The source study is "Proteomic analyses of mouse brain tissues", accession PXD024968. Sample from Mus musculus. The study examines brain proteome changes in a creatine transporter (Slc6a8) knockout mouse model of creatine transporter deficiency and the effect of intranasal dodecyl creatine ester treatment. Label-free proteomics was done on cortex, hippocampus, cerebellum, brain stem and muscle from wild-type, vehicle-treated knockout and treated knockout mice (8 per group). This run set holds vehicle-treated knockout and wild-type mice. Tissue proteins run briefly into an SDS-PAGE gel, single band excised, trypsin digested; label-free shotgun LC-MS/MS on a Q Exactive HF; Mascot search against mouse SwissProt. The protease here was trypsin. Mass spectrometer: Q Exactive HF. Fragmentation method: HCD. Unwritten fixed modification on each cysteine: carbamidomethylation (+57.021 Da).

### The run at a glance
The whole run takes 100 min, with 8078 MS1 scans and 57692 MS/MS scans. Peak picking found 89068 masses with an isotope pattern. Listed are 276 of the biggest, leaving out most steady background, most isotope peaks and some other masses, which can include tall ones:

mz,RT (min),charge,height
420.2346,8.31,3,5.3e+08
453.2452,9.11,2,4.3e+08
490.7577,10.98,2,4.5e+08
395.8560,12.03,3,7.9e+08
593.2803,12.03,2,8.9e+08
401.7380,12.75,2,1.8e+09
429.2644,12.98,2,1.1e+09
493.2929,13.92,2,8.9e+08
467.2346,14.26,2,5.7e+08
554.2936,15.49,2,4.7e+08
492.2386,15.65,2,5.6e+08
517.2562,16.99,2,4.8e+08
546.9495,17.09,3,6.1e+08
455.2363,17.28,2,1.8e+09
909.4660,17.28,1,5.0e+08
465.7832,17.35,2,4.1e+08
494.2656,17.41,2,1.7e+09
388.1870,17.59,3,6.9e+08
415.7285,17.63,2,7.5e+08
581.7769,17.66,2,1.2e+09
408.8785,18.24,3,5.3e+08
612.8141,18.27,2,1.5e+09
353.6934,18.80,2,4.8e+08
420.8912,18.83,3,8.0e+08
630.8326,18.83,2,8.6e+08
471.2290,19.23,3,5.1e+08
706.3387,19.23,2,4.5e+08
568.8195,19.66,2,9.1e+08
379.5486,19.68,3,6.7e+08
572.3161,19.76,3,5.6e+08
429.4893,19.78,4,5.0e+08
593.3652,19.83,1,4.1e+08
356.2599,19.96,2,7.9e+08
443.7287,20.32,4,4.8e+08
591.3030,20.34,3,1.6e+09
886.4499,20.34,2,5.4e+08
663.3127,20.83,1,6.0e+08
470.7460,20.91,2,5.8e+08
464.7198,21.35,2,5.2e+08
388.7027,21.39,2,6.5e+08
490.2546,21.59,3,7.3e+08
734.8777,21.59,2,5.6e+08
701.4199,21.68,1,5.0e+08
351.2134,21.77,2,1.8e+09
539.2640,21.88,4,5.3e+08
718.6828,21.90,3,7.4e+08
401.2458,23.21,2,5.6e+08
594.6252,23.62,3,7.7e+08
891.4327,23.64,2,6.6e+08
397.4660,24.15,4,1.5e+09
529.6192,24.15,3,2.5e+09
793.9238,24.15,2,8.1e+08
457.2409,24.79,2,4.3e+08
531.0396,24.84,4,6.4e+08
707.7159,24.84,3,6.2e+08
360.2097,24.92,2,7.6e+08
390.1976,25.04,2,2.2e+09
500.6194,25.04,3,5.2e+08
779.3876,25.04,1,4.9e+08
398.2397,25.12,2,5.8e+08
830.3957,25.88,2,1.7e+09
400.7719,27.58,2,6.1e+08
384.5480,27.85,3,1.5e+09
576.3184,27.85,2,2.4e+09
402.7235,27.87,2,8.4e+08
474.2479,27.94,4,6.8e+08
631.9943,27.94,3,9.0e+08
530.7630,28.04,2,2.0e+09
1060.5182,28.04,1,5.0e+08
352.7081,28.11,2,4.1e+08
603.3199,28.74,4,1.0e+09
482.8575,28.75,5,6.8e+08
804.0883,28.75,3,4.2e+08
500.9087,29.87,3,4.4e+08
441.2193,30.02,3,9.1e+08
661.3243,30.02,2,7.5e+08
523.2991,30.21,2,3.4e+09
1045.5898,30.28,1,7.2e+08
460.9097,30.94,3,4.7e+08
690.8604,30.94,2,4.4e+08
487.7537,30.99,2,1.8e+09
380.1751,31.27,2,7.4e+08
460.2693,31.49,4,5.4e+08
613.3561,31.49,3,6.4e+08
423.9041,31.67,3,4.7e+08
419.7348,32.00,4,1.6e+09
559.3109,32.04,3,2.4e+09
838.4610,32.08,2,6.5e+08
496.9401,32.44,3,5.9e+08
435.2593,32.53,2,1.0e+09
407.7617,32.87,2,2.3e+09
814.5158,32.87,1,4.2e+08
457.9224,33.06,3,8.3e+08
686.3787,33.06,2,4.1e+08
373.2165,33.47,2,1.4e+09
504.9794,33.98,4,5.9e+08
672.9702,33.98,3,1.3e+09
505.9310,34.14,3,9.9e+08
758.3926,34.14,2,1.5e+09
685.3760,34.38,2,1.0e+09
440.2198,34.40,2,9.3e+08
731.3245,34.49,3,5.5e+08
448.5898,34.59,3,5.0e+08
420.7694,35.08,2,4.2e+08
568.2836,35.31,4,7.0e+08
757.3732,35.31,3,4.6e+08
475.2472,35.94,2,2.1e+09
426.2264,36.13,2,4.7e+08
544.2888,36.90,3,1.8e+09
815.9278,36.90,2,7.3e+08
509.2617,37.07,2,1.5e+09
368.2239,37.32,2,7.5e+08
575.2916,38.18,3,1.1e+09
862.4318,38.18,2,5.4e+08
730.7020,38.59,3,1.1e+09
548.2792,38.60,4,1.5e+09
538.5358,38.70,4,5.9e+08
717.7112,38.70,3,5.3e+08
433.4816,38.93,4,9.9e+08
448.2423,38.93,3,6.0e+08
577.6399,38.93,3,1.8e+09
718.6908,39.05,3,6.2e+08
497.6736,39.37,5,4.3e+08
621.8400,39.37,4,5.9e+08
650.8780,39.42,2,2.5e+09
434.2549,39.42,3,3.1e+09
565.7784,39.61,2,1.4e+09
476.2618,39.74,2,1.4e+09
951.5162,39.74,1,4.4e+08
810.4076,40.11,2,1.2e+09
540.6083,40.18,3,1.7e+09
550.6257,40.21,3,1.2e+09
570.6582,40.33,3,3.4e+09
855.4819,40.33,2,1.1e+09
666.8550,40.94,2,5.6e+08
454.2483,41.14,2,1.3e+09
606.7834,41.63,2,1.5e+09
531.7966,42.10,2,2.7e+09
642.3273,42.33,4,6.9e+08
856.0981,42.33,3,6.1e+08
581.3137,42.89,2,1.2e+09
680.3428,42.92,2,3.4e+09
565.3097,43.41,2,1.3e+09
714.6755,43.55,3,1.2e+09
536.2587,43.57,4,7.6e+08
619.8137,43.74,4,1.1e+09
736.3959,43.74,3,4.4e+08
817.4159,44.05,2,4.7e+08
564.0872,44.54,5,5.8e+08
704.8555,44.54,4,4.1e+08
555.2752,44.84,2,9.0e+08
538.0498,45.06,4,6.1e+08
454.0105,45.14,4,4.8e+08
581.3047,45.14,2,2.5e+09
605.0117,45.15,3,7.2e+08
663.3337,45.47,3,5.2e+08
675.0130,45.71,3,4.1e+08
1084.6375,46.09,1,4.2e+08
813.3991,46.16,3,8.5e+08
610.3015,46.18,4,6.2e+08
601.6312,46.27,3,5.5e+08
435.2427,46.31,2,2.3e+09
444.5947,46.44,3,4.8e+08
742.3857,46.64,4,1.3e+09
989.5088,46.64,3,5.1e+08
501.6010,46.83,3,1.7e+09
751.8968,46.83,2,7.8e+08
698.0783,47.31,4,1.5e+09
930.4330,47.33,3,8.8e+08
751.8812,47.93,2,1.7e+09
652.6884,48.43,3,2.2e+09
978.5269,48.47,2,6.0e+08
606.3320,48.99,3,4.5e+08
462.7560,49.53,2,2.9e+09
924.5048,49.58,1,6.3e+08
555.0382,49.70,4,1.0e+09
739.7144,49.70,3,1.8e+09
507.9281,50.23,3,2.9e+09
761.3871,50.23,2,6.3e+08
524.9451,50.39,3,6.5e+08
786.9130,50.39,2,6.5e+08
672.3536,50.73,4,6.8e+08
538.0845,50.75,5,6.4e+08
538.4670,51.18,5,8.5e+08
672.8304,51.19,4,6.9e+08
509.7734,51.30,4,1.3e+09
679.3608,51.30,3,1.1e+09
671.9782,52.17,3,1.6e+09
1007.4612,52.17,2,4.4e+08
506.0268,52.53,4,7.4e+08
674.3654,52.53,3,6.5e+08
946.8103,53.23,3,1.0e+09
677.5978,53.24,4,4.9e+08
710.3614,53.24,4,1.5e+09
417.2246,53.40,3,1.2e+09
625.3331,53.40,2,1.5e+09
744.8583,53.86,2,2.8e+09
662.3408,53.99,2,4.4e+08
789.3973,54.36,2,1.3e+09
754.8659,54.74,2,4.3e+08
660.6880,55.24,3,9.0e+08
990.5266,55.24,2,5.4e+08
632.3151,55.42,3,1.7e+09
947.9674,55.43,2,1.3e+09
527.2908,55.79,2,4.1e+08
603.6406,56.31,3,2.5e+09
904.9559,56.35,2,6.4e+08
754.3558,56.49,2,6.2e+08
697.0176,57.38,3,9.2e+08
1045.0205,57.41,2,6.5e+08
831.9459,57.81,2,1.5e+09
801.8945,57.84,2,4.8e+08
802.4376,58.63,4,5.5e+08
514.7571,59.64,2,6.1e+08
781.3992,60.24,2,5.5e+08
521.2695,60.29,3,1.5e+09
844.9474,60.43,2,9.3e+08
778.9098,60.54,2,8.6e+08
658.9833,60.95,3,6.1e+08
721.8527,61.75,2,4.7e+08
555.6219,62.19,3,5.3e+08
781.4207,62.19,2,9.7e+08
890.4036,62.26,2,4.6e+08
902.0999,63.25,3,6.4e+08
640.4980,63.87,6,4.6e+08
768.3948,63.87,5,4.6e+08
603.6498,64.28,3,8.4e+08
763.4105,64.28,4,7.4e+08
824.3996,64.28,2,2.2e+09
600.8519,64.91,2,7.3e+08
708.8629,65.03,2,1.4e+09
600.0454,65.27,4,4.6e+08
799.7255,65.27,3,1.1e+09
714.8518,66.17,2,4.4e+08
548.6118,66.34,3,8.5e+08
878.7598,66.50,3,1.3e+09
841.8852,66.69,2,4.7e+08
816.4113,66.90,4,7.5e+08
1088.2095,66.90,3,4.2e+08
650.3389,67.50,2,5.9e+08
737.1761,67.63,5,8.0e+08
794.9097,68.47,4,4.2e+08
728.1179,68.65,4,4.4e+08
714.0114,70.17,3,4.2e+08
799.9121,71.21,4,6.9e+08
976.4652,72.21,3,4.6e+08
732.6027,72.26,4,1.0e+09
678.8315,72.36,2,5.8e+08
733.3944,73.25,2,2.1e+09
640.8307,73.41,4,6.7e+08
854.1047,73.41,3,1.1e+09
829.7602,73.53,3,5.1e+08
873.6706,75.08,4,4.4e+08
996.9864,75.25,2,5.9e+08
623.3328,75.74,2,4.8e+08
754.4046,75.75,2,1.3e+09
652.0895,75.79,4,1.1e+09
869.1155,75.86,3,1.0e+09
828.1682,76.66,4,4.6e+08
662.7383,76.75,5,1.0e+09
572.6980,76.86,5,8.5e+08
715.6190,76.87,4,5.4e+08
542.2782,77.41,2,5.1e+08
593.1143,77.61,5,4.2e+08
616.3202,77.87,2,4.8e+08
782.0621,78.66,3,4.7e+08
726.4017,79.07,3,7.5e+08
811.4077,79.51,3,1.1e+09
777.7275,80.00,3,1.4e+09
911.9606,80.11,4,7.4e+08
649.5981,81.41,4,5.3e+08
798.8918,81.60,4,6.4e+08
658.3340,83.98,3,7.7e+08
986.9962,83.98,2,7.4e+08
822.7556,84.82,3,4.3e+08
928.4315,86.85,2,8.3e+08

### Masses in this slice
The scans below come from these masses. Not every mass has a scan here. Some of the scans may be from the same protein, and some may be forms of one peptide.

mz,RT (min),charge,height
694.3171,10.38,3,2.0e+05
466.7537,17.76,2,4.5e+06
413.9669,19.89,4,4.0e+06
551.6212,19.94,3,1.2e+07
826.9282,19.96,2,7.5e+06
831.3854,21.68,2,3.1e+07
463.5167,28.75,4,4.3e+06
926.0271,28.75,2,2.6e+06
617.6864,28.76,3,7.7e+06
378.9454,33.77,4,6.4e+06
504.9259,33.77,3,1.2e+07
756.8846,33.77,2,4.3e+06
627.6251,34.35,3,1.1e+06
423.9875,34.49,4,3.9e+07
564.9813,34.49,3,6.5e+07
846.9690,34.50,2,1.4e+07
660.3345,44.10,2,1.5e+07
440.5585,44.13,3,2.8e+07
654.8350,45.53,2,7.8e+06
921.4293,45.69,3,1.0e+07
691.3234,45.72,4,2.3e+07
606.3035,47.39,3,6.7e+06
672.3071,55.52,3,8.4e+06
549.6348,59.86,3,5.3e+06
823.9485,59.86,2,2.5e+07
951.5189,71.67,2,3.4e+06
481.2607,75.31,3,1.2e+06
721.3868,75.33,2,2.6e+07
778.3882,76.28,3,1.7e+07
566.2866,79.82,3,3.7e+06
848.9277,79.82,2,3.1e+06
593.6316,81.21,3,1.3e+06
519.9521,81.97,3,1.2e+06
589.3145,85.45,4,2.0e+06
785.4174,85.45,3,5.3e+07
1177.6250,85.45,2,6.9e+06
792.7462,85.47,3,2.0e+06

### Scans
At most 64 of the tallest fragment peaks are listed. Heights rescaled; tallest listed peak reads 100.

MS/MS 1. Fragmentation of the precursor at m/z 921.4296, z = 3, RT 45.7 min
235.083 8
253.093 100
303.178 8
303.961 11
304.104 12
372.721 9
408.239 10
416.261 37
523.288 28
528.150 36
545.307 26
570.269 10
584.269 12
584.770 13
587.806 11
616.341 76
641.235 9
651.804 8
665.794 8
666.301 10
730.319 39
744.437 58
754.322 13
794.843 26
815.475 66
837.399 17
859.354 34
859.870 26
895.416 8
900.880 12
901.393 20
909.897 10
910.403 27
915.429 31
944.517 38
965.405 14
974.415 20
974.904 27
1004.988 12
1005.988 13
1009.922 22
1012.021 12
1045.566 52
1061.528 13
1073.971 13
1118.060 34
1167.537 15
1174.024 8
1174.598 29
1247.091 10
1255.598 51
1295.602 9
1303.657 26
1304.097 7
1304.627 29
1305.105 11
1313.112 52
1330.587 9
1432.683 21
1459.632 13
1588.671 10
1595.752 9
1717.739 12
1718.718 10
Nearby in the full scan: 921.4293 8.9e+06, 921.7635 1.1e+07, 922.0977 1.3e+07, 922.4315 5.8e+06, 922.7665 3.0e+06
Fragment annotation:
303.178	y2
416.261	y3
545.307	y4
616.341	y5
744.437	y6
372.721	y6++
815.475	y7
408.239	y7++
944.517	y8
1045.566	y9
523.288	y9++
1174.598	y10
587.806	y10++
1303.657	y11
1432.683	y12
1595.752	y13
1004.988	y16++
1061.528	y17++
1118.060	y18++
1255.598	y20++
837.399	y20+++
1313.112	y21++
253.093	b2
528.150	b4
641.235	b5
754.322	b6
1167.537	b9
584.269	b9++
1330.587	b10
665.794	b10++
1459.632	b11
730.319	b11++
1588.671	b12
794.843	b12++
1717.739	b13
859.354	b13++
909.897	b14++
974.415	b15++
1009.922	b16++
1073.971	b17++
1174.024	b19++
1247.091	y20-NH3++
1304.097	y21-H2O++
235.083	b2-H2O
900.880	b14-H2O++
965.405	b15-H2O++
915.429	p-H2O+++
584.770	b9++ iso1
666.301	b10++ iso1
Best hit: HDCDLLREQYEEETEAKAELQR
Confidence: high, 99%

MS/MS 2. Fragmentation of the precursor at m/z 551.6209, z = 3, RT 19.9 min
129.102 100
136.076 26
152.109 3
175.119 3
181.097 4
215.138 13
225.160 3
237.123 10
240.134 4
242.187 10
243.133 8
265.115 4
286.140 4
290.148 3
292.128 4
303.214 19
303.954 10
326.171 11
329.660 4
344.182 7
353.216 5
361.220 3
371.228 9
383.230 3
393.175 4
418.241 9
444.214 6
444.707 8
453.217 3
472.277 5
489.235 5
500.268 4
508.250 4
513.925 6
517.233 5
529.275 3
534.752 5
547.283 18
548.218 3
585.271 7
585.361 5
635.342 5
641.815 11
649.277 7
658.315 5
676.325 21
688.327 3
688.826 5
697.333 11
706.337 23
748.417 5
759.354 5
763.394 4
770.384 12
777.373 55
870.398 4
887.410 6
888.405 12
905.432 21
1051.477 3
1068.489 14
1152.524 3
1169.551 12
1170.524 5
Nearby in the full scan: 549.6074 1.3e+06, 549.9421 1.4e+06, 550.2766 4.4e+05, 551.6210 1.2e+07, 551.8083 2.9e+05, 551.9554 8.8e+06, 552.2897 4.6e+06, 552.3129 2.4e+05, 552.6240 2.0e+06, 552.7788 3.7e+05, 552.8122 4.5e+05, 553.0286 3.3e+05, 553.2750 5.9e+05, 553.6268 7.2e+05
Fragment annotation:
303.214	y2
152.109	y2++
418.241	y3
547.283	y4
676.325	y5
777.373	y6
905.432	y7
453.217	y7++
1068.489	y8
534.752	y8++
1169.551	y9
585.271	y9++
641.815	y10++
706.337	y11++
770.384	y12++
513.925	y12+++
242.187	b2
371.228	b3
585.361	b5
748.417	b6
129.102	y1-H2O
529.275	y4-H2O
658.315	y5-H2O
329.660	y5-H2O++
759.354	y6-H2O
887.410	y7-H2O
888.405	y7-NH3
444.214	y7-H2O++
444.707	y7-NH3++
1051.477	y8-NH3
1152.524	y9-NH3
697.333	y11-H2O++
225.160	b2-NH3
353.216	b3-H2O
215.138	internal LT
237.123	internal TY-CO
243.133	internal EL
265.115	internal TY
292.128	internal YQ
326.171	internal ELT-H2O
344.182	internal ELT
393.175	internal TYQ
472.277	internal KELT
136.076	imm Y
Best hit: IKELTYQTEEDRK
Confidence: high, 99%

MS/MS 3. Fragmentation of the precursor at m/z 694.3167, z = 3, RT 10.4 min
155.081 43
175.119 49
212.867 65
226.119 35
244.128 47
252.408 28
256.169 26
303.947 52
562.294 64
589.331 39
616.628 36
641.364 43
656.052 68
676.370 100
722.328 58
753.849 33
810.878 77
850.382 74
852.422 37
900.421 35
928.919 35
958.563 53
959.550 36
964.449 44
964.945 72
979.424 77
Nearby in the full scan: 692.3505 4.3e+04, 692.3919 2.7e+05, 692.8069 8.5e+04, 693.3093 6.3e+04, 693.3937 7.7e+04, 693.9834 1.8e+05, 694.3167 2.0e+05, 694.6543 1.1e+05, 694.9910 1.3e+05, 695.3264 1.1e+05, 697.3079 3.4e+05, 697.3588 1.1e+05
Fragment annotation:
175.119	y1
562.294	y5
722.328	y6
850.382	y7
979.424	y8
753.849	y14++
810.878	y15++
Best hit: SEDKNGDVAGKEQCSSNVR picked at isotope +1
Confidence: fairly high, 85%

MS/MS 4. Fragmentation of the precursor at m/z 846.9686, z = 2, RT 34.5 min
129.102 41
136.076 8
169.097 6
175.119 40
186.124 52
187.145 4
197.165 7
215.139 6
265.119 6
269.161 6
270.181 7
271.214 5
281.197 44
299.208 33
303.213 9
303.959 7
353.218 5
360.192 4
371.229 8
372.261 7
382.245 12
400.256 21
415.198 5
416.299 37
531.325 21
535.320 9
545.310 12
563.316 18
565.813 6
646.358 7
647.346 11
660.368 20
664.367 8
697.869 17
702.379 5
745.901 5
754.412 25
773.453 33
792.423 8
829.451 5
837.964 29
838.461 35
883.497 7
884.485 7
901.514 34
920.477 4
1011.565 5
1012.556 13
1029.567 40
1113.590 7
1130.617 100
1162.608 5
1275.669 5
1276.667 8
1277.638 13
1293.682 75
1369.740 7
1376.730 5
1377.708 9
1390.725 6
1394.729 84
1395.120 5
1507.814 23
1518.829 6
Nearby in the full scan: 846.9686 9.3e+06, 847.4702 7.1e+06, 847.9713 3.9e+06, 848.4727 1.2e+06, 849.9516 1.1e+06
Fragment annotation:
175.119	y1
303.213	y2
416.299	y3
531.325	y4
660.368	y5
773.453	y6
901.514	y7
1029.567	y8
1130.617	y9
565.813	y9++
1293.682	y10
647.346	y10++
1394.729	y11
697.869	y11++
1507.814	y12
754.412	y12++
186.124	b2
299.208	b3
400.256	b4
563.316	b5
664.367	b6
792.423	b7
920.477	b8
1162.608	b10
1277.638	b11
1390.725	b12
1518.829	b13
883.497	y7-H2O
884.485	y7-NH3
1011.565	y8-H2O
1113.590	y9-NH3
1275.669	y10-H2O
1376.730	y11-H2O
1377.708	y11-NH3
745.901	y12-NH3++
169.097	b2-NH3
281.197	b3-H2O
382.245	b4-H2O
545.310	b5-H2O
646.358	b6-H2O
271.214	a3
372.261	a4
535.320	a5
837.964	p-H2O++
838.461	p-NH3++
187.145	internal LT-CO
215.139	internal LT
265.119	internal TY
136.076	imm Y
1276.667	y10-H2O iso1
Best hit: GKLTYTQQLEDLKR
Confidence: high, 99%

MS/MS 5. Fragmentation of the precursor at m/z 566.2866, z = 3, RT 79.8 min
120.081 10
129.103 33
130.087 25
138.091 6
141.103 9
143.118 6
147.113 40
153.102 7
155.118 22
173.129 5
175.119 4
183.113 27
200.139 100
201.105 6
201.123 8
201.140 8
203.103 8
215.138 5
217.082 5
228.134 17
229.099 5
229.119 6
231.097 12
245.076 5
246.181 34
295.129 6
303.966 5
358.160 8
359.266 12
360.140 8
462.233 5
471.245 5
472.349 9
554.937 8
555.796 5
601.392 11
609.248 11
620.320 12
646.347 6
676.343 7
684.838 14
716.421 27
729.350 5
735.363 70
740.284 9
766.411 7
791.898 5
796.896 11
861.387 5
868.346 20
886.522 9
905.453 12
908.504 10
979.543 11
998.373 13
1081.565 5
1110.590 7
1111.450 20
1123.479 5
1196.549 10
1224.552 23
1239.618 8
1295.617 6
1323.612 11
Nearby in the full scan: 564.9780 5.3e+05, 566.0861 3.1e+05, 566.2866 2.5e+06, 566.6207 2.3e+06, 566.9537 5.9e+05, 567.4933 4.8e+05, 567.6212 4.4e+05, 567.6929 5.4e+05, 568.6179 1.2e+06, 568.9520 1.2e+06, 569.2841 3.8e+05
Fragment annotation:
147.113	y1
246.181	y2
359.266	y3
472.349	y4
601.392	y5
716.421	y6
886.522	y8
1239.618	y11
620.320	y11++
684.838	y12++
735.363	y13++
791.898	y14++
228.134	b2
609.248	b5
740.284	b6
868.346	b8
129.103	y1-H2O
130.087	y1-NH3
200.139	a2
201.123	internal LD-CO
203.103	internal TE-CO
215.138	internal LT
217.082	internal DE-CO
229.119	internal LD
231.097	internal TE
245.076	internal DE
358.160	internal LDE
471.245	internal LDEI
Best hit: NLTEEMAGLDEIIVK with a sodium ion in place of a proton (+21.982 Da) (unlocalised)
Confidence: fairly high, 90%

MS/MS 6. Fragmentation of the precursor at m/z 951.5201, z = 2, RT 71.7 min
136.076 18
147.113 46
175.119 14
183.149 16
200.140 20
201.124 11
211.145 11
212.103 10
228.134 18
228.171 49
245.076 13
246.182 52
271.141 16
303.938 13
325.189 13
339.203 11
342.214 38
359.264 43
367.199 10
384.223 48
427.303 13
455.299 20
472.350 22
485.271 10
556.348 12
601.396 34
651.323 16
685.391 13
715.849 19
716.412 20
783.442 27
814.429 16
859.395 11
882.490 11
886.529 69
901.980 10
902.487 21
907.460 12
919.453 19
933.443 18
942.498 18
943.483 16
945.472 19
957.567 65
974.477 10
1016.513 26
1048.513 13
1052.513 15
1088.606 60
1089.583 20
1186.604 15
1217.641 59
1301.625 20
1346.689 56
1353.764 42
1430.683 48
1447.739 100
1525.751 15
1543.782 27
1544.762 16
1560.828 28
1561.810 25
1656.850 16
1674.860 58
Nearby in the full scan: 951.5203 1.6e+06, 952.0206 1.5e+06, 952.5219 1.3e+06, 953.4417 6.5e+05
Against scan 5, the neutral mass is about 205.19 Da heavier. Shared peaks include scan 5's y1, y2, y3, y4, y5, y6 and y8. Shifted by that mass: scan 5's b5 to 814.429 (b7 here), b6 to 945.472 (b8 here).
Fragment annotation:
147.113	y1
246.182	y2
359.264	y3
472.350	y4
601.396	y5
716.412	y6
886.529	y8
957.567	y9
1088.606	y10
1217.641	y11
1346.689	y12
1447.739	y13
1560.828	y14
1674.860	y15
901.980	y16++
228.171	b2
342.214	b3
455.299	b4
556.348	b5
685.391	b6
814.429	b7
945.472	b8
1016.513	b9
1186.604	b11
1301.625	b12
651.323	b12++
1430.683	b13
715.849	b13++
1543.782	b14
1656.850	b15
211.145	b2-NH3
325.189	b3-NH3
1525.751	b14-H2O
427.303	a4
942.498	p-H2O++
200.140	internal NL-CO
228.134	internal NL
245.076	internal DE
902.487	y16++ iso1
Best hit: VKNLTEEMAGLDEIIVK
Confidence: high, 99%

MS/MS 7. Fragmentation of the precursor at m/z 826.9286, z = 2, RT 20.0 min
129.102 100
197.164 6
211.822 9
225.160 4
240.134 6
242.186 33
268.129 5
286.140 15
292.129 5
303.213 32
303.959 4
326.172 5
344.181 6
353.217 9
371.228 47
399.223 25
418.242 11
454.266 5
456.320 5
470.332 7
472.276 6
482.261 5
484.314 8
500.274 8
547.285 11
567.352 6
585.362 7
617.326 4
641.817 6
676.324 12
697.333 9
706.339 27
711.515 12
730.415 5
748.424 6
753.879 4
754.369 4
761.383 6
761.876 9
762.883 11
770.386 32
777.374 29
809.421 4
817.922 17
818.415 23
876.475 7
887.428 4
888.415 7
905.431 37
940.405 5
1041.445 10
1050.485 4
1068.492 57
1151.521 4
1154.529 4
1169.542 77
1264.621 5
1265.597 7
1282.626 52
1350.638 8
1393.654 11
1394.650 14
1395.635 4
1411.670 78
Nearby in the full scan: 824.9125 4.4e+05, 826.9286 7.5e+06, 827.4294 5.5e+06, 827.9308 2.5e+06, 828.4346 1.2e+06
Same neutral mass as scan 2, in a different charge state and at about the same time. Shared peaks include scan 2's y5, y6, y7, y8, y9, y10++, y11++ and y12++.
Fragment annotation:
303.213	y2
418.242	y3
547.285	y4
676.324	y5
777.374	y6
905.431	y7
1068.492	y8
1169.542	y9
1282.626	y10
641.817	y10++
1411.670	y11
706.339	y11++
770.386	y12++
242.186	b2
371.228	b3
484.314	b4
585.362	b5
748.424	b6
876.475	b7
1350.638	b11
753.879	b12++
129.102	y1-H2O
887.428	y7-H2O
888.415	y7-NH3
1050.485	y8-H2O
1151.521	y9-H2O
1264.621	y10-H2O
1265.597	y10-NH3
1393.654	y11-H2O
1394.650	y11-NH3
697.333	y11-H2O++
761.383	y12-H2O++
761.876	y12-NH3++
225.160	b2-NH3
353.217	b3-H2O
567.352	b5-H2O
730.415	b6-H2O
456.320	a4
817.922	p-H2O++
818.415	p-NH3++
292.129	internal YQ
326.172	internal ELT-H2O
344.181	internal ELT
472.276	internal KELT
Best hit: IKELTYQTEEDRK
Confidence: high, 99%

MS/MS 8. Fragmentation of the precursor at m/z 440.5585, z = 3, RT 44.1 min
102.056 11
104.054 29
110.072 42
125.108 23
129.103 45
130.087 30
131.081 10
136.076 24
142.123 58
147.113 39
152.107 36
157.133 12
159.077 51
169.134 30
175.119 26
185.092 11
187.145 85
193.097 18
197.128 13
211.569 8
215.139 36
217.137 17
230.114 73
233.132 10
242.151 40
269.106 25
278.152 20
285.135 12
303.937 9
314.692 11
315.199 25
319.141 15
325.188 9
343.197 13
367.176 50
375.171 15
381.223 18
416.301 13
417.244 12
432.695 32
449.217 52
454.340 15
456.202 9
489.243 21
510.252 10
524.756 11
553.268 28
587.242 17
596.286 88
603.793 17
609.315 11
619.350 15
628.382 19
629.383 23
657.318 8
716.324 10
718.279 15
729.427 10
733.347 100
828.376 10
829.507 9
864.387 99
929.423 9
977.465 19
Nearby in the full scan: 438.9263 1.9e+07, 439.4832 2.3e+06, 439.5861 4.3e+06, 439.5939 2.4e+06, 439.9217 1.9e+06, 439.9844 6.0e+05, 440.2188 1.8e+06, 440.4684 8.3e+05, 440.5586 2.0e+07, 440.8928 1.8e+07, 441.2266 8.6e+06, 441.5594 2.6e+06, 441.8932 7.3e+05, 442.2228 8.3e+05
Fragment annotation:
147.113	y1
278.152	y2
449.217	y4
596.286	y5
733.347	y6
367.176	y6++
864.387	y7
432.695	y7++
977.465	y8
489.243	y8++
524.756	y9++
553.268	y10++
603.793	y11++
215.139	b2
343.197	b4
129.103	y1-H2O
130.087	y1-NH3
375.171	y3-NH3
716.324	y6-NH3
197.128	b2-H2O
325.188	b4-H2O
187.145	a2
131.081	internal TG-CO
159.077	internal TG
230.114	internal TGA
242.151	internal GAI
269.106	internal MH
285.135	internal HF
319.141	internal FGN
456.202	internal HFGN
104.054	imm M
110.072	imm H
Best hit: LTGAIMHFGNMK
Confidence: high, 99%

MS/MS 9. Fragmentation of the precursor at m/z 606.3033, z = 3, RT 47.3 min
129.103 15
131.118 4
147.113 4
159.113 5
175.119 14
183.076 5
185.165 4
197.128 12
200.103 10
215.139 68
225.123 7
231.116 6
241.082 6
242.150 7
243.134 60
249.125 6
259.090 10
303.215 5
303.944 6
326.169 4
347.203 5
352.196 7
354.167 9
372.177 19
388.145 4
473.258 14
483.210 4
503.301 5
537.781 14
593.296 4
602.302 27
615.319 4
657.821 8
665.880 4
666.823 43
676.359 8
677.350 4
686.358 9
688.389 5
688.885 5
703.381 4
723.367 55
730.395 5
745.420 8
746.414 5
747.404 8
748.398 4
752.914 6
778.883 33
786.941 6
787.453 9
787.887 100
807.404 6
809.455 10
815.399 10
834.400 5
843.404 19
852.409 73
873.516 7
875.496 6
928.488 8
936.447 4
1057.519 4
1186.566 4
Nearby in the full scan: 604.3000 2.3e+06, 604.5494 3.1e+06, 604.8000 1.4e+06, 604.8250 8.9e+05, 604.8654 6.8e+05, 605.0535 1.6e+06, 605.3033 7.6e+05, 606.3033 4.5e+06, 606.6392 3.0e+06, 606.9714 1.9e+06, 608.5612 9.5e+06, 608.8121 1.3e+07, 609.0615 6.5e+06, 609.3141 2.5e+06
Fragment annotation:
175.119	y1
347.203	y3
503.301	y4
703.381	y6
352.196	y6++
473.258	y8++
537.781	y9++
602.302	y10++
666.823	y11++
723.367	y12++
787.887	y13++
852.409	y14++
243.134	b2
372.177	b3
615.319	y5-NH3
686.358	y6-NH3
815.399	y7-NH3
928.488	y8-NH3
1057.519	y9-NH3
1186.566	y10-NH3
593.296	y10-H2O++
657.821	y11-H2O++
778.883	y13-H2O++
843.404	y14-H2O++
225.123	b2-H2O
354.167	b3-H2O
215.139	a2
Best hit: IEELEEELEAERTAR
Confidence: low, 50%
Alternative assignments: IEELEEEIEAERATR (low, 45%)
The evidence is split between these peptides.

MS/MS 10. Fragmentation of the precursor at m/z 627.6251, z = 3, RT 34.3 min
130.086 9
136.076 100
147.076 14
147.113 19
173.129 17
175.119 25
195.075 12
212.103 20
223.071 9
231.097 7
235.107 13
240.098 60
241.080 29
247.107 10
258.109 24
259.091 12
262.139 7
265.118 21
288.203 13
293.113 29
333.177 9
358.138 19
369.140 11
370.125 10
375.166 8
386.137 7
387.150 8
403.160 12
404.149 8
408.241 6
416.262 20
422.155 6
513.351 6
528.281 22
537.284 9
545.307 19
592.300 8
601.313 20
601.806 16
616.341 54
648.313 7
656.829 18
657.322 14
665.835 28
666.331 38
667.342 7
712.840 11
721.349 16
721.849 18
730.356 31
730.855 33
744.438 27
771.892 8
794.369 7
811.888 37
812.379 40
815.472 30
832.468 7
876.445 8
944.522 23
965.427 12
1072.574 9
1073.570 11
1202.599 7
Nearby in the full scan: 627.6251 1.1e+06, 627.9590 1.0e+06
Relative to scan 1, this peptide measures about 881.41 Da lighter. Shared peaks include scan 1's y3, y4, y5, y6, y7, y7++ and y8.
Fragment annotation:
175.119	y1
416.262	y3
545.307	y4
616.341	y5
744.438	y6
815.472	y7
408.241	y7++
944.522	y8
1073.570	y9
537.284	y9++
1202.599	y10
601.806	y10++
666.331	y11++
730.855	y12++
812.379	y13++
258.109	b2
528.281	y4-NH3
657.322	y11-H2O++
721.849	y12-H2O++
240.098	b2-H2O
241.080	b2-NH3
403.160	b3-H2O
404.149	b3-NH3
231.097	internal EE-CO
259.091	internal EE
265.118	internal YE-CO
293.113	internal YE
422.155	internal YEE
136.076	imm Y
Best hit: EQYEEET[+27.9949]EAKAELQR
Confidence: fairly high, 85%

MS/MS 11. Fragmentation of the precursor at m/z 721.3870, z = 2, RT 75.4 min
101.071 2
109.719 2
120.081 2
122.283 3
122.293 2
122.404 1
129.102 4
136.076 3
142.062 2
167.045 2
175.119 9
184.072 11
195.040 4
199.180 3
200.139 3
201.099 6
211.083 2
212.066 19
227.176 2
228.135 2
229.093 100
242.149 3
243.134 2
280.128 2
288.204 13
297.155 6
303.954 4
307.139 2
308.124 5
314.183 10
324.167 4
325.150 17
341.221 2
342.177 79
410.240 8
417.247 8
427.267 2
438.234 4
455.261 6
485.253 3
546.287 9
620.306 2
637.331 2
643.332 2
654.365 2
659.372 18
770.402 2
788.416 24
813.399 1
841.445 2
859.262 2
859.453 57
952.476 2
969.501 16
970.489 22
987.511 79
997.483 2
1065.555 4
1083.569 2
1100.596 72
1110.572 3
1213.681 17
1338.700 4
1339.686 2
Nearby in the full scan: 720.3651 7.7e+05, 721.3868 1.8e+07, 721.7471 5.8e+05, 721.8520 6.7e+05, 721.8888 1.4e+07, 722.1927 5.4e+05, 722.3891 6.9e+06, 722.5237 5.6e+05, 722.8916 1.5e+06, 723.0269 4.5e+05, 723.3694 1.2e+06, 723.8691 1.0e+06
Fragment annotation:
175.119	y1
288.204	y2
417.247	y3
546.287	y4
659.372	y5
788.416	y6
859.453	y7
987.511	y8
1100.596	y9
1213.681	y10
229.093	b2
342.177	b3
455.261	b4
770.402	y6-H2O
841.445	y7-H2O
969.501	y8-H2O
970.489	y8-NH3
485.253	y8-H2O++
1083.569	y9-NH3
211.083	b2-H2O
212.066	b2-NH3
324.167	b3-H2O
325.150	b3-NH3
438.234	b4-NH3
637.331	b6-NH3
201.099	a2
314.183	a3
427.267	a4
199.180	internal LL-CO
200.139	internal NL-CO
227.176	internal LL
228.135	internal NL
242.149	internal LQ
243.134	internal EL
341.221	internal NLL
101.071	imm Q
Best hit: NNLLQAELEELR
Confidence: high, 99%

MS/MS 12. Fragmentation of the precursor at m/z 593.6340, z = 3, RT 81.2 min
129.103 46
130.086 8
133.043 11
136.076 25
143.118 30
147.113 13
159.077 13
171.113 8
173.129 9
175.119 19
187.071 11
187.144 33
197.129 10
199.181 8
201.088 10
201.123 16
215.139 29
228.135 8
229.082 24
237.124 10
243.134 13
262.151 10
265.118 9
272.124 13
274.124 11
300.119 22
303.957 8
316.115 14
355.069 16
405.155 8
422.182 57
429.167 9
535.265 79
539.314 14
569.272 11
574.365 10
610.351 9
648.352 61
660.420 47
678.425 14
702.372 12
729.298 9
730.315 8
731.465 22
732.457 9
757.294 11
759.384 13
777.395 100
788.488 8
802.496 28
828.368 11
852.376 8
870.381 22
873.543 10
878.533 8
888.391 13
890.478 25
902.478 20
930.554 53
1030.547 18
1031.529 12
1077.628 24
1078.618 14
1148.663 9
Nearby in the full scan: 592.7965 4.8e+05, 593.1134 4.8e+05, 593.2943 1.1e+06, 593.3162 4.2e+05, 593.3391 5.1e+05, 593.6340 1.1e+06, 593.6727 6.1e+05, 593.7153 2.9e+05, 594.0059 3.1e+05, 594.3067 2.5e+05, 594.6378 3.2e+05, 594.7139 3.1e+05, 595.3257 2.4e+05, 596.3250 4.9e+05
Fragment annotation:
147.113	y1
660.420	y5
731.465	y6
802.496	y7
873.543	y8
930.554	y9
1077.628	y10
539.314	y10++
1148.663	y11
610.351	y12++
229.082	b2
300.119	b3
429.167	b4
129.103	y1-H2O
130.086	y1-NH3
201.088	a2
272.124	a3
274.124	internal MAA
316.115	internal DAE
Best hit: [+42.0106]-ADAEMAAFGAAAPFLRK
Confidence: high, 99%

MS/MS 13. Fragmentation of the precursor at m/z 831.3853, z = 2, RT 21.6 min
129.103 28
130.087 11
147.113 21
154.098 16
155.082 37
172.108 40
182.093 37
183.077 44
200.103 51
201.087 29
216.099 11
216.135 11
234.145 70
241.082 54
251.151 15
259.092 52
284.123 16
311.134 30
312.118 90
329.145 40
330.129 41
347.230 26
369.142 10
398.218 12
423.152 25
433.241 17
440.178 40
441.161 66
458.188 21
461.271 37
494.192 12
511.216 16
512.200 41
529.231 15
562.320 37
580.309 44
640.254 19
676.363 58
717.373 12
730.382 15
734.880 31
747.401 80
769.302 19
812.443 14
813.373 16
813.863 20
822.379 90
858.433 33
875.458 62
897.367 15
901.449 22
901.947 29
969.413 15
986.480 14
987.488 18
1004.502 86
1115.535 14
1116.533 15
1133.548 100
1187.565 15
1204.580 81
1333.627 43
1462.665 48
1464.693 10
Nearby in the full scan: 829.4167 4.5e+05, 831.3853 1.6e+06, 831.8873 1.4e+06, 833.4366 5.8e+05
Fragment annotation:
147.113	y1
234.145	y2
347.230	y3
461.271	y4
562.320	y5
676.363	y6
747.401	y7
875.458	y8
1004.502	y9
1133.548	y10
1204.580	y11
1333.627	y12
1462.665	y13
200.103	b2
329.145	b3
458.188	b4
529.231	b5
129.103	y1-H2O
130.087	y1-NH3
216.135	y2-H2O
858.433	y8-NH3
1115.535	y10-H2O
1187.565	y11-NH3
182.093	b2-H2O
183.077	b2-NH3
311.134	b3-H2O
312.118	b3-NH3
440.178	b4-H2O
441.161	b4-NH3
511.216	b5-H2O
512.200	b5-NH3
640.254	b6-H2O
769.302	b7-H2O
897.367	b8-H2O
172.108	a2
822.379	p-H2O++
201.087	internal AE
216.099	internal NT
241.082	internal EE-H2O
259.092	internal EE
330.129	internal AEE
1116.533	y10-H2O iso1
Best hit: QAEEAEEQANTNLSK
Confidence: high, 99%

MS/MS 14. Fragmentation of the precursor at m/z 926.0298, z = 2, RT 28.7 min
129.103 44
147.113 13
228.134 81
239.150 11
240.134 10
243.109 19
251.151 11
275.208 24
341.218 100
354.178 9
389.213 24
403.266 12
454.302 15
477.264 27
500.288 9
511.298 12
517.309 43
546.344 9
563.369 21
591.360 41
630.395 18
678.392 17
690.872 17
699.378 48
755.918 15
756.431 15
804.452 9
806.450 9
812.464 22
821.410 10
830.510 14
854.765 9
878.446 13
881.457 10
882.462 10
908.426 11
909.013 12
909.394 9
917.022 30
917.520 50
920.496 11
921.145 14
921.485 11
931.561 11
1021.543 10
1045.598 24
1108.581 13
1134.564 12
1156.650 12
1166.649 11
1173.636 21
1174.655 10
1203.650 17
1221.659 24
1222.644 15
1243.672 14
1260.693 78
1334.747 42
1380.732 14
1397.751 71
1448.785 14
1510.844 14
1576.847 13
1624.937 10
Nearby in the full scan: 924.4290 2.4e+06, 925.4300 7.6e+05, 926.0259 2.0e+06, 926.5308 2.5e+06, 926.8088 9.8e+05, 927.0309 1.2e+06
Fragment annotation:
147.113	y1
275.208	y2
403.266	y3
517.309	y4
630.395	y5
830.510	y7
931.561	y8
1045.598	y9
1260.693	y11
1397.751	y12
699.378	y12++
1510.844	y13
755.918	y13++
812.464	y14++
228.134	b2
341.218	b3
454.302	b4
591.360	b5
678.392	b6
806.450	b7
920.496	b8
1021.543	b9
1108.581	b10
1221.659	b11
1334.747	b12
1448.785	b13
1576.847	b14
129.103	y1-H2O
500.288	y4-NH3
1243.672	y11-NH3
1380.732	y12-NH3
690.872	y12-NH3++
1203.650	b11-H2O
563.369	a5
917.022	p-H2O++
917.520	p-NH3++
243.109	internal QN
251.151	internal LH
Best hit: VQLLHSQNTSLINQKK
Confidence: high, 99%

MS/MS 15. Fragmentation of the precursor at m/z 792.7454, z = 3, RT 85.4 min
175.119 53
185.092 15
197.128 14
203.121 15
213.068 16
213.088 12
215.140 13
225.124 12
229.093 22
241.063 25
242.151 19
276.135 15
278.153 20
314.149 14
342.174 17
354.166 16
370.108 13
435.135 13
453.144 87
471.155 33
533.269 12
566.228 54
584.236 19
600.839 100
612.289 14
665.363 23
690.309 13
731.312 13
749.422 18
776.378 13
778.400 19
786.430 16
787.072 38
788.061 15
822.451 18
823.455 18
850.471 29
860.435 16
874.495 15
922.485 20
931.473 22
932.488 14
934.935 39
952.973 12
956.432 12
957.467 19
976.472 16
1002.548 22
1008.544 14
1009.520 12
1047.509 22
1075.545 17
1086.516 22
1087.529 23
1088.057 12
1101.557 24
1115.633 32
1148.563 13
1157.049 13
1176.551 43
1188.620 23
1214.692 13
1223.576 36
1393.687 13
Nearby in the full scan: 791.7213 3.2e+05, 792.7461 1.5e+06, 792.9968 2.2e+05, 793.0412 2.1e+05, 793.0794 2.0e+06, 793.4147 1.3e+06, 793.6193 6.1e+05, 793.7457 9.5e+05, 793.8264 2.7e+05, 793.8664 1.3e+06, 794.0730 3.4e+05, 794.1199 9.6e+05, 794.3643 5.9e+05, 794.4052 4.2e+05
Fragment annotation:
175.119	y1
533.269	y4
600.839	y10++
665.363	y11++
786.430	y13++
229.093	b2
342.174	b3
1047.509	b9
1176.551	b10
922.485	b16++
1101.557	b19++
952.973	y16-NH3++
1009.520	y17-NH3++
1148.563	a10
787.072	p-NH3+++
Best hit: NNLLQAELEELRAVVEQTER and a sodium ion in place of a proton (+21.982 Da), position not fixed by the fragments
Confidence: low, 40%

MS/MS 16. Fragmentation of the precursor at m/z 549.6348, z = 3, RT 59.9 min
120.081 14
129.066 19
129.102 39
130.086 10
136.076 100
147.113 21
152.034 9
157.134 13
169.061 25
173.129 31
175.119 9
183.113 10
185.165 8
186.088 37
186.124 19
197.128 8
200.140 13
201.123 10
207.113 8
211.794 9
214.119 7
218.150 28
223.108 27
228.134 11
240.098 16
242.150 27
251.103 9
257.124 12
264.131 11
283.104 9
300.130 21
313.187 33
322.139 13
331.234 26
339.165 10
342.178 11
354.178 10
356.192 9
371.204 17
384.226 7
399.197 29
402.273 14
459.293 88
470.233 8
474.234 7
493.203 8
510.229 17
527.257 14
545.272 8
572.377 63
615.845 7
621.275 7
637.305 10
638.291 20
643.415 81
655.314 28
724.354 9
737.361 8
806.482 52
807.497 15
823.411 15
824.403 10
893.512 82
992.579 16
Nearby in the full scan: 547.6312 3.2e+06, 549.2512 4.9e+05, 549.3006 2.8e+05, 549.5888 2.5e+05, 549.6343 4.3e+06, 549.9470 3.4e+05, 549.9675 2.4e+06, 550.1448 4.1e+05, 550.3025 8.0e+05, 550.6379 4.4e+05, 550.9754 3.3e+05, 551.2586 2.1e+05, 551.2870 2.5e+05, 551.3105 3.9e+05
Fragment annotation:
147.113	y1
218.150	y2
331.234	y3
402.273	y4
459.293	y5
572.377	y6
643.415	y7
806.482	y8
893.512	y9
992.579	y10
186.088	b2
300.130	b3
399.197	b4
527.257	b5
655.314	b6
129.102	y1-H2O
130.086	y1-NH3
200.140	y2-H2O
201.123	y2-NH3
615.845	y12-H2O++
169.061	b2-NH3
283.104	b3-NH3
510.229	b5-NH3
637.305	b6-H2O
638.291	b6-NH3
737.361	b7-NH3
823.411	b8-H2O
371.204	a4
129.066	internal GA
186.124	internal NV-CO
214.119	internal NV
223.108	internal SY-CO
228.134	internal VQ
242.150	internal AIG
251.103	internal SY
257.124	internal QQ
313.187	internal AIGA
322.139	internal SYA
342.178	internal QNV
356.192	internal VQQ
470.233	internal QNVQ
136.076	imm Y
Best hit: GQNVQQVSYAIGALAK
Confidence: high, 99%

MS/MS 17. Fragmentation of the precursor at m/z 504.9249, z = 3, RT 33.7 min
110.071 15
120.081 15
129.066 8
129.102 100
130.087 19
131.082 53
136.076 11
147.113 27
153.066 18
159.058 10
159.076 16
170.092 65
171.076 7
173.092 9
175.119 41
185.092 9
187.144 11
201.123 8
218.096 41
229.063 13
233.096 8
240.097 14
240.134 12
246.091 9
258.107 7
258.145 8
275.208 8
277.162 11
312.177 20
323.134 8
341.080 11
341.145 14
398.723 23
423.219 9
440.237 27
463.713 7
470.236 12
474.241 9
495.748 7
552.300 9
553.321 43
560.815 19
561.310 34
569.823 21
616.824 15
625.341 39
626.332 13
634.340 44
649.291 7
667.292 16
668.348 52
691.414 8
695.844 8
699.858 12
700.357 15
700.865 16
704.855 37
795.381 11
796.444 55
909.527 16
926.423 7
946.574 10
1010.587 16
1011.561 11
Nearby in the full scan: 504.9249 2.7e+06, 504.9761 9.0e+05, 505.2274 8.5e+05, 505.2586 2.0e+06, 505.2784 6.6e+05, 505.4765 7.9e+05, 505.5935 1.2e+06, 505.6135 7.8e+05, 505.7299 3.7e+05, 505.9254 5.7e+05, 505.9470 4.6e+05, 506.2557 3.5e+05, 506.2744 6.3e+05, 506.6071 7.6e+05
Fragment annotation:
175.119	y1
312.177	y2
440.237	y3
553.321	y4
277.162	y4++
668.348	y5
796.444	y6
398.723	y6++
909.527	y7
1010.587	y8
569.823	y9++
634.340	y10++
699.858	y11++
246.091	b2
423.219	b7++
560.815	y9-H2O++
561.310	y9-NH3++
625.341	y10-H2O++
229.063	b2-NH3
218.096	a2
240.097	internal EQ-H2O
258.107	internal EQ
110.071	imm H
700.357	y11++ iso1
700.865	y11++ iso2
Best hit: NMEQTIKDLQHR
Confidence: high, 99%

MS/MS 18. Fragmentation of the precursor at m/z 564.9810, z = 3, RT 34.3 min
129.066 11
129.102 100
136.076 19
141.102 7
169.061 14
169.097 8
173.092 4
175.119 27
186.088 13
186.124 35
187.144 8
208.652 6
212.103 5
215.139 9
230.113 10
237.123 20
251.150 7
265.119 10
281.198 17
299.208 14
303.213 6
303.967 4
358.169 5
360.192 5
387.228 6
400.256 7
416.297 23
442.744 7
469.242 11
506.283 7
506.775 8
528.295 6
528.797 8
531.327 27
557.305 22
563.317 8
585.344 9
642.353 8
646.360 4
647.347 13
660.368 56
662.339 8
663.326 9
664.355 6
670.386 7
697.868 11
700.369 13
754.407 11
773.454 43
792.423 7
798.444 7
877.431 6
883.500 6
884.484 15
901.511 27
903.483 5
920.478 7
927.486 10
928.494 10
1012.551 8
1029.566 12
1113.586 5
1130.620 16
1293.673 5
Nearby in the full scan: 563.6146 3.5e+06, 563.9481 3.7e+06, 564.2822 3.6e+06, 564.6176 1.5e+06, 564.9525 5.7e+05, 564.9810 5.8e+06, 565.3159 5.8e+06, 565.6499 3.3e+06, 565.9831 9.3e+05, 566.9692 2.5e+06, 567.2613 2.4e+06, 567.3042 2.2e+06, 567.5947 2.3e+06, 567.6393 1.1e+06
Same neutral mass as scan 4, in a different charge state and at about the same time. Recurring here: that scan's y6, y7, y8, y9, y10, y10++, y11++ and y12++.
Fragment annotation:
175.119	y1
303.213	y2
416.297	y3
208.652	y3++
531.327	y4
660.368	y5
773.454	y6
387.228	y6++
901.511	y7
1029.566	y8
1130.620	y9
1293.673	y10
647.347	y10++
697.868	y11++
754.407	y12++
186.124	b2
299.208	b3
400.256	b4
563.317	b5
792.423	b7
920.478	b8
642.353	y5-H2O
883.500	y7-H2O
884.484	y7-NH3
442.744	y7-NH3++
1012.551	y8-NH3
506.283	y8-H2O++
506.775	y8-NH3++
1113.586	y9-NH3
557.305	y9-NH3++
169.097	b2-NH3
281.198	b3-H2O
141.102	b3-H2O++
646.360	b6-H2O
187.144	internal LT-CO
212.103	internal TQ-H2O
215.139	internal LT
230.113	internal TQ
237.123	internal TY-CO
265.119	internal TY
358.169	internal TQQ
136.076	imm Y
Best hit: GKLTYTQQLEDLKR
Confidence: high, 99%

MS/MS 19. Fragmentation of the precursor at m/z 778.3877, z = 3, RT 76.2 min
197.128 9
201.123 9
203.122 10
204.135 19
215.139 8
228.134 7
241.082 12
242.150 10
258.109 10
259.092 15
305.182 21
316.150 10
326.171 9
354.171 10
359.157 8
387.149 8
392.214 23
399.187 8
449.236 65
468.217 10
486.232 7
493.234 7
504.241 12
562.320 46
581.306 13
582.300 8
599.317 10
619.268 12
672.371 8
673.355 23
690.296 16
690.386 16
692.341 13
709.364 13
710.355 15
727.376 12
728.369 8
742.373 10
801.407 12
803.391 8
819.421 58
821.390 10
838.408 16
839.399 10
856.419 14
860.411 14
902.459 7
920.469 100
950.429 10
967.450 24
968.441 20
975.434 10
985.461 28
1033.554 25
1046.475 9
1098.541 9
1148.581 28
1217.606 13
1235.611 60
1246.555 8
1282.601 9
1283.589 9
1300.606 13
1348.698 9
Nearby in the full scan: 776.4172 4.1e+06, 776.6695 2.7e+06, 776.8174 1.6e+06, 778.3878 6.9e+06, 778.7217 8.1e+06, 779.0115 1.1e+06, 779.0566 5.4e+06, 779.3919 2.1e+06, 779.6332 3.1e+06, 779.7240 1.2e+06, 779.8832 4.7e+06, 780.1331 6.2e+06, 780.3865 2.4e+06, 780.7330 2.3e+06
Fragment annotation:
204.135	y2
305.182	y3
392.214	y4
449.236	y5
562.320	y6
690.386	y7
819.421	y8
920.469	y9
1033.554	y10
1148.581	y11
1235.611	y12
1348.698	y13
486.232	b4
599.317	b5
727.376	b6
856.419	b7
985.461	b8
493.234	b8++
1098.541	b9
1300.606	b11
672.371	y7-H2O
673.355	y7-NH3
801.407	y8-H2O
902.459	y9-H2O
1217.606	y12-H2O
468.217	b4-H2O
581.306	b5-H2O
709.364	b6-H2O
710.355	b6-NH3
838.408	b7-H2O
967.450	b8-H2O
968.441	b8-NH3
1282.601	b11-H2O
197.128	internal LT-H2O
201.123	internal IS
215.139	internal LT
228.134	internal NL
241.082	internal EE-H2O
242.150	internal LQ
258.109	internal QE
259.092	internal EE
316.150	internal ISD
359.157	internal TEQ
387.149	internal QEE
Best hit: ENKNLQEEISDLTEQLGSTGK
Confidence: high, 99%

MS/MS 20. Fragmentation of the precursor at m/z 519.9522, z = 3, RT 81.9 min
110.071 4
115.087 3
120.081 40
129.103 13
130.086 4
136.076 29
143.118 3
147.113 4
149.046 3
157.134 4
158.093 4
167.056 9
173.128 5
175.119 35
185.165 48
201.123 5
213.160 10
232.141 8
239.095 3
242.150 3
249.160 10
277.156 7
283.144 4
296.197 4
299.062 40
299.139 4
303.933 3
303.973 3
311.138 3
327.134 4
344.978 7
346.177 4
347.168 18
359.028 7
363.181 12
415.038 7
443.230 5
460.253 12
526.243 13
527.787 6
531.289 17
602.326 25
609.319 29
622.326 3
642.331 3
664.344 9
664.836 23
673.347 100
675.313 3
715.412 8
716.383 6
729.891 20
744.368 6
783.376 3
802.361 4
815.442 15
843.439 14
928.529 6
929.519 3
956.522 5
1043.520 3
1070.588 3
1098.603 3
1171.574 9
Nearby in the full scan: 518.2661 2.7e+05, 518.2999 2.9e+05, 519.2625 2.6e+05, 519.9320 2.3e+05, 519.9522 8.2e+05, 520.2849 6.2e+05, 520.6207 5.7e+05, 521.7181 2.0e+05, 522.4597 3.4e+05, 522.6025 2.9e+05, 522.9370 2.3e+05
Fragment annotation: no assignments
Best hit: no confident match

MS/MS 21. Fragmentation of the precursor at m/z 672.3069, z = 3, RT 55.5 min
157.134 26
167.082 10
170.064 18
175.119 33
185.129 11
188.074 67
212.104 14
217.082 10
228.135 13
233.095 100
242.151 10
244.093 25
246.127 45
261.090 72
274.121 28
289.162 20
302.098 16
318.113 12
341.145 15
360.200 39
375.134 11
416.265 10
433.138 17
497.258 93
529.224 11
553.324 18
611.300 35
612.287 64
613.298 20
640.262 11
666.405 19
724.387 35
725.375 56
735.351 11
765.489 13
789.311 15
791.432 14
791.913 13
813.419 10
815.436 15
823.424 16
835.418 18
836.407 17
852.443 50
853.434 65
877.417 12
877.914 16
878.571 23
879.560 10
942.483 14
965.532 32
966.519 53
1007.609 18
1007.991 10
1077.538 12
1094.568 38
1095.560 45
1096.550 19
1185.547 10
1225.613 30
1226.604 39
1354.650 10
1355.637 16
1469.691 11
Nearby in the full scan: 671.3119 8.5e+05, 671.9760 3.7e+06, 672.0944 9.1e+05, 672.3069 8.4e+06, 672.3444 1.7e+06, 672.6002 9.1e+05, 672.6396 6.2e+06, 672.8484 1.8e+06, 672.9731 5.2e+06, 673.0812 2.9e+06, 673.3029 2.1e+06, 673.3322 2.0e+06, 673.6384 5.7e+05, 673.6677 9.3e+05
Fragment annotation:
175.119	y1
289.162	y2
360.200	y3
497.258	y4
612.287	y5
725.375	y6
853.434	y7
966.519	y8
1095.560	y9
1226.604	y10
1355.637	y11
1469.691	y12
735.351	y12++
877.914	y15++
261.090	b2
318.113	b3
433.138	b4
789.311	b7
835.418	y7-H2O
836.407	y7-NH3
1077.538	y9-H2O
233.095	a2
228.135	internal LN
242.151	internal IQ
244.093	internal NE
302.098	internal EGD
375.134	internal NEM
Best hit: MEGDLNEMEIQLS[+27.9949]HANR
Confidence: fairly high, 90%

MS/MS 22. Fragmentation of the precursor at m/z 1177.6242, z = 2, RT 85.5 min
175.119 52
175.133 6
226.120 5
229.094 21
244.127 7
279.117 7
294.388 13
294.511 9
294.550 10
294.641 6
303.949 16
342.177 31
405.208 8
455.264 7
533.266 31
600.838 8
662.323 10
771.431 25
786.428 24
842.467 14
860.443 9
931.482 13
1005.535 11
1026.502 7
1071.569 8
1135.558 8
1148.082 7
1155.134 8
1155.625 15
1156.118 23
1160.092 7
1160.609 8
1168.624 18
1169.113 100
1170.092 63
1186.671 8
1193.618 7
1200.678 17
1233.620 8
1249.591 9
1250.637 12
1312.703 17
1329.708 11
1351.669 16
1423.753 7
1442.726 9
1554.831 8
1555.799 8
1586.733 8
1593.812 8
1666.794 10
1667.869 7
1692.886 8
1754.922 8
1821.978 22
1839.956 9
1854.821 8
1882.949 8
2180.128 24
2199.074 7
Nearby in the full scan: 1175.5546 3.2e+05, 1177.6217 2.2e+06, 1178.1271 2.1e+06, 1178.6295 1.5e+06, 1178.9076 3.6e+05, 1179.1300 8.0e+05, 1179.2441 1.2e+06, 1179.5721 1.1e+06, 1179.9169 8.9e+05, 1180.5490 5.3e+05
Relative to scan 11, this peptide measures about 912.47 Da heavier. The peaks in common include that scan's b2, b3, b4 and y1. Shifted by that mass: scan 11's y2 to 1200.678 (y10 here), y3 to 1329.708 (y11 here).
Fragment annotation:
175.119	y1
405.208	y3
533.266	y4
662.323	y5
860.443	y7
931.482	y8
1200.678	y10
600.838	y10++
1329.708	y11
786.428	y13++
229.094	b2
342.177	b3
455.264	b4
1423.753	b12
1821.978	b16
2180.128	b19
1312.703	y11-NH3
1554.831	y13-NH3
1754.922	y15-NH3
1882.949	y16-NH3
1250.637	b11-NH3
1168.624	p-H2O++
1169.113	p-NH3++
Best hit: NNLLQAELEELRAVVEQTER
Confidence: high, 99%

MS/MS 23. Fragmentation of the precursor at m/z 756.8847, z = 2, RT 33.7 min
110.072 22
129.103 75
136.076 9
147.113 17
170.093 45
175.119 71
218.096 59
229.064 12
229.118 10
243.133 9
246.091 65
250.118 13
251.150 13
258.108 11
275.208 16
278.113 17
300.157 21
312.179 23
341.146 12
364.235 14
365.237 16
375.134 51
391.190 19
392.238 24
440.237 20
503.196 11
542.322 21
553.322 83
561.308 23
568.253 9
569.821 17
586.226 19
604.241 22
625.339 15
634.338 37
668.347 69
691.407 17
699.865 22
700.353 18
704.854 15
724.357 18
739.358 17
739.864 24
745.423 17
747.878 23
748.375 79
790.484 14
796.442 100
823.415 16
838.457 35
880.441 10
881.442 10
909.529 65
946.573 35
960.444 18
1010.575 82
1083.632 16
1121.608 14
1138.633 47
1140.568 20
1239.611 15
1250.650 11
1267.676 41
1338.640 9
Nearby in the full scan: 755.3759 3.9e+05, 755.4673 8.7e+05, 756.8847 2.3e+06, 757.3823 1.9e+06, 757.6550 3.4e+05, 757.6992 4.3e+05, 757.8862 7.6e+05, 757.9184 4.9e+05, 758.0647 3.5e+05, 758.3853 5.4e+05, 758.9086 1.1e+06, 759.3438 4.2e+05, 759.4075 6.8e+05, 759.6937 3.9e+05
The same neutral mass as scan 17, in a different charge state and at about the same time. Recurring here: scan 17's y4, y5, y6, y7, y8, y9++, y10++ and y11++.
Fragment annotation:
175.119	y1
312.179	y2
440.237	y3
553.322	y4
668.347	y5
796.442	y6
909.529	y7
1010.575	y8
1138.633	y9
569.821	y9++
1267.676	y10
634.338	y10++
699.865	y11++
246.091	b2
375.134	b3
503.196	b4
604.241	b5
960.444	b8
1338.640	b11
1121.608	y9-NH3
561.308	y9-NH3++
1250.650	y10-NH3
625.339	y10-H2O++
229.064	b2-NH3
586.226	b5-H2O
218.096	a2
747.878	p-H2O++
748.375	p-NH3++
258.108	internal EQ
110.072	imm H
Best hit: NMEQTIKDLQHR
Confidence: high, 99%
Apparently also in the isolation window: IDAMHGVVGPYVKK, 2+, precursor 757.42. Ions: y1 147.113, b2 229.118, y2 275.208, b3 300.157, b5 568.253, y7 790.484, b8 823.415, b9 880.441, y9 946.573, y10 1083.632

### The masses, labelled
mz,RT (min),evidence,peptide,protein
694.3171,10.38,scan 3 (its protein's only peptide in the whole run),SEDKNGDVAGKEQCSSNVR picked at isotope +1,Fbxo40 (rests on one peptide)
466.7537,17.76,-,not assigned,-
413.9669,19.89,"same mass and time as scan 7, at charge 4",IKELTYQTEEDRK,Myh7
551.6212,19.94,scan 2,IKELTYQTEEDRK,Myh7
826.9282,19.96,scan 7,IKELTYQTEEDRK,Myh7
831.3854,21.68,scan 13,QAEEAEEQANTNLSK,Myh7 (or a close relative)
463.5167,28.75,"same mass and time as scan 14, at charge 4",VQLLHSQNTSLINQKK,Myh7 (or a close relative)
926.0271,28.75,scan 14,VQLLHSQNTSLINQKK,Myh7 (or a close relative)
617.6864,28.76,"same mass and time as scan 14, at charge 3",VQLLHSQNTSLINQKK,Myh7 (or a close relative)
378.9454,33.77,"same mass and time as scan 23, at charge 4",NMEQTIKDLQHR,Myh7 (or a close relative)
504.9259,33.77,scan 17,NMEQTIKDLQHR,Myh7 (or a close relative)
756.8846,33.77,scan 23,NMEQTIKDLQHR,Myh7 (or a close relative)
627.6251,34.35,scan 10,EQYEEET[+27.9949]EAKAELQR,Myh7
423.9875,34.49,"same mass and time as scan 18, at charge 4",GKLTYTQQLEDLKR,Myh7
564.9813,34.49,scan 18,GKLTYTQQLEDLKR,Myh7
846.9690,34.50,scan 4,GKLTYTQQLEDLKR,Myh7
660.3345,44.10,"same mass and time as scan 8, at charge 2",LTGAIMHFGNMK,Myh7
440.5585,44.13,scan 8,LTGAIMHFGNMK,Myh7
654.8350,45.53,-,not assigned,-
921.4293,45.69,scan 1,HDCDLLREQYEEETEAKAELQR,Myh7
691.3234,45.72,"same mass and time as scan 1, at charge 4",HDCDLLREQYEEETEAKAELQR,Myh7
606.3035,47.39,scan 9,IEELEEELEAERTAR (uncertain),"Myh7 (or a close relative), if the peptide is right"
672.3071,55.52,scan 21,MEGDLNEMEIQLS[+27.9949]HANR,Myh7
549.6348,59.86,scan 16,GQNVQQVSYAIGALAK,Myh7
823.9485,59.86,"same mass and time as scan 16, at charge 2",GQNVQQVSYAIGALAK,Myh7
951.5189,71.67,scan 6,VKNLTEEMAGLDEIIVK,Myh7
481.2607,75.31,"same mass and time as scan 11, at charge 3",NNLLQAELEELR,Myh7 (or a close relative)
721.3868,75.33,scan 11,NNLLQAELEELR,Myh7 (or a close relative)
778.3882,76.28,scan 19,ENKNLQEEISDLTEQLGSTGK,Myh7
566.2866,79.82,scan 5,"NLTEEMAGLDEIIVK and a sodium ion in place of a proton (+21.982 Da), position not fixed by the fragments",Myh7
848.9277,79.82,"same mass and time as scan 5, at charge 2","NLTEEMAGLDEIIVK plus a sodium ion in place of a proton (+21.982 Da), site not determined",Myh7
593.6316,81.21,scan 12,[+42.0106]-ADAEMAAFGAAAPFLRK,Myh7
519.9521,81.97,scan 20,not assigned,-
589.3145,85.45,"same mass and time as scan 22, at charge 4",NNLLQAELEELRAVVEQTER,Myh7 (or a close relative)
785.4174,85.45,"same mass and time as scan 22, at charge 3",NNLLQAELEELRAVVEQTER,Myh7 (or a close relative)
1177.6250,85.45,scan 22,NNLLQAELEELRAVVEQTER,Myh7 (or a close relative)
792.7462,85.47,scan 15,"NNLLQAELEELRAVVEQTER and a sodium ion in place of a proton (+21.982 Da), position not fixed by the fragments (only a guess)","Myh7 (or a close relative), if the peptide is right"

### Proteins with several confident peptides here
- Scans 1, 2, 4, 5, 6, 7, 8, 10, 11, 12, 13, 14, 16, 17, 18, 19, 21, 22 and 23: 16 peptides of Myosin-7 (Myh7, Q91Z83). These scans cover residues 2-18, 352-363, 414-429, 975-991, 1304-1317, 1338-1359, 1501-1521, 1618-1634, 1678-1697, 1713-1728, 1785-1796, 1847-1859 and 1881-1895 of its 1935 residues. 5 of the peptides could also come from a close relative. Scans 9 and 15 may belong here too.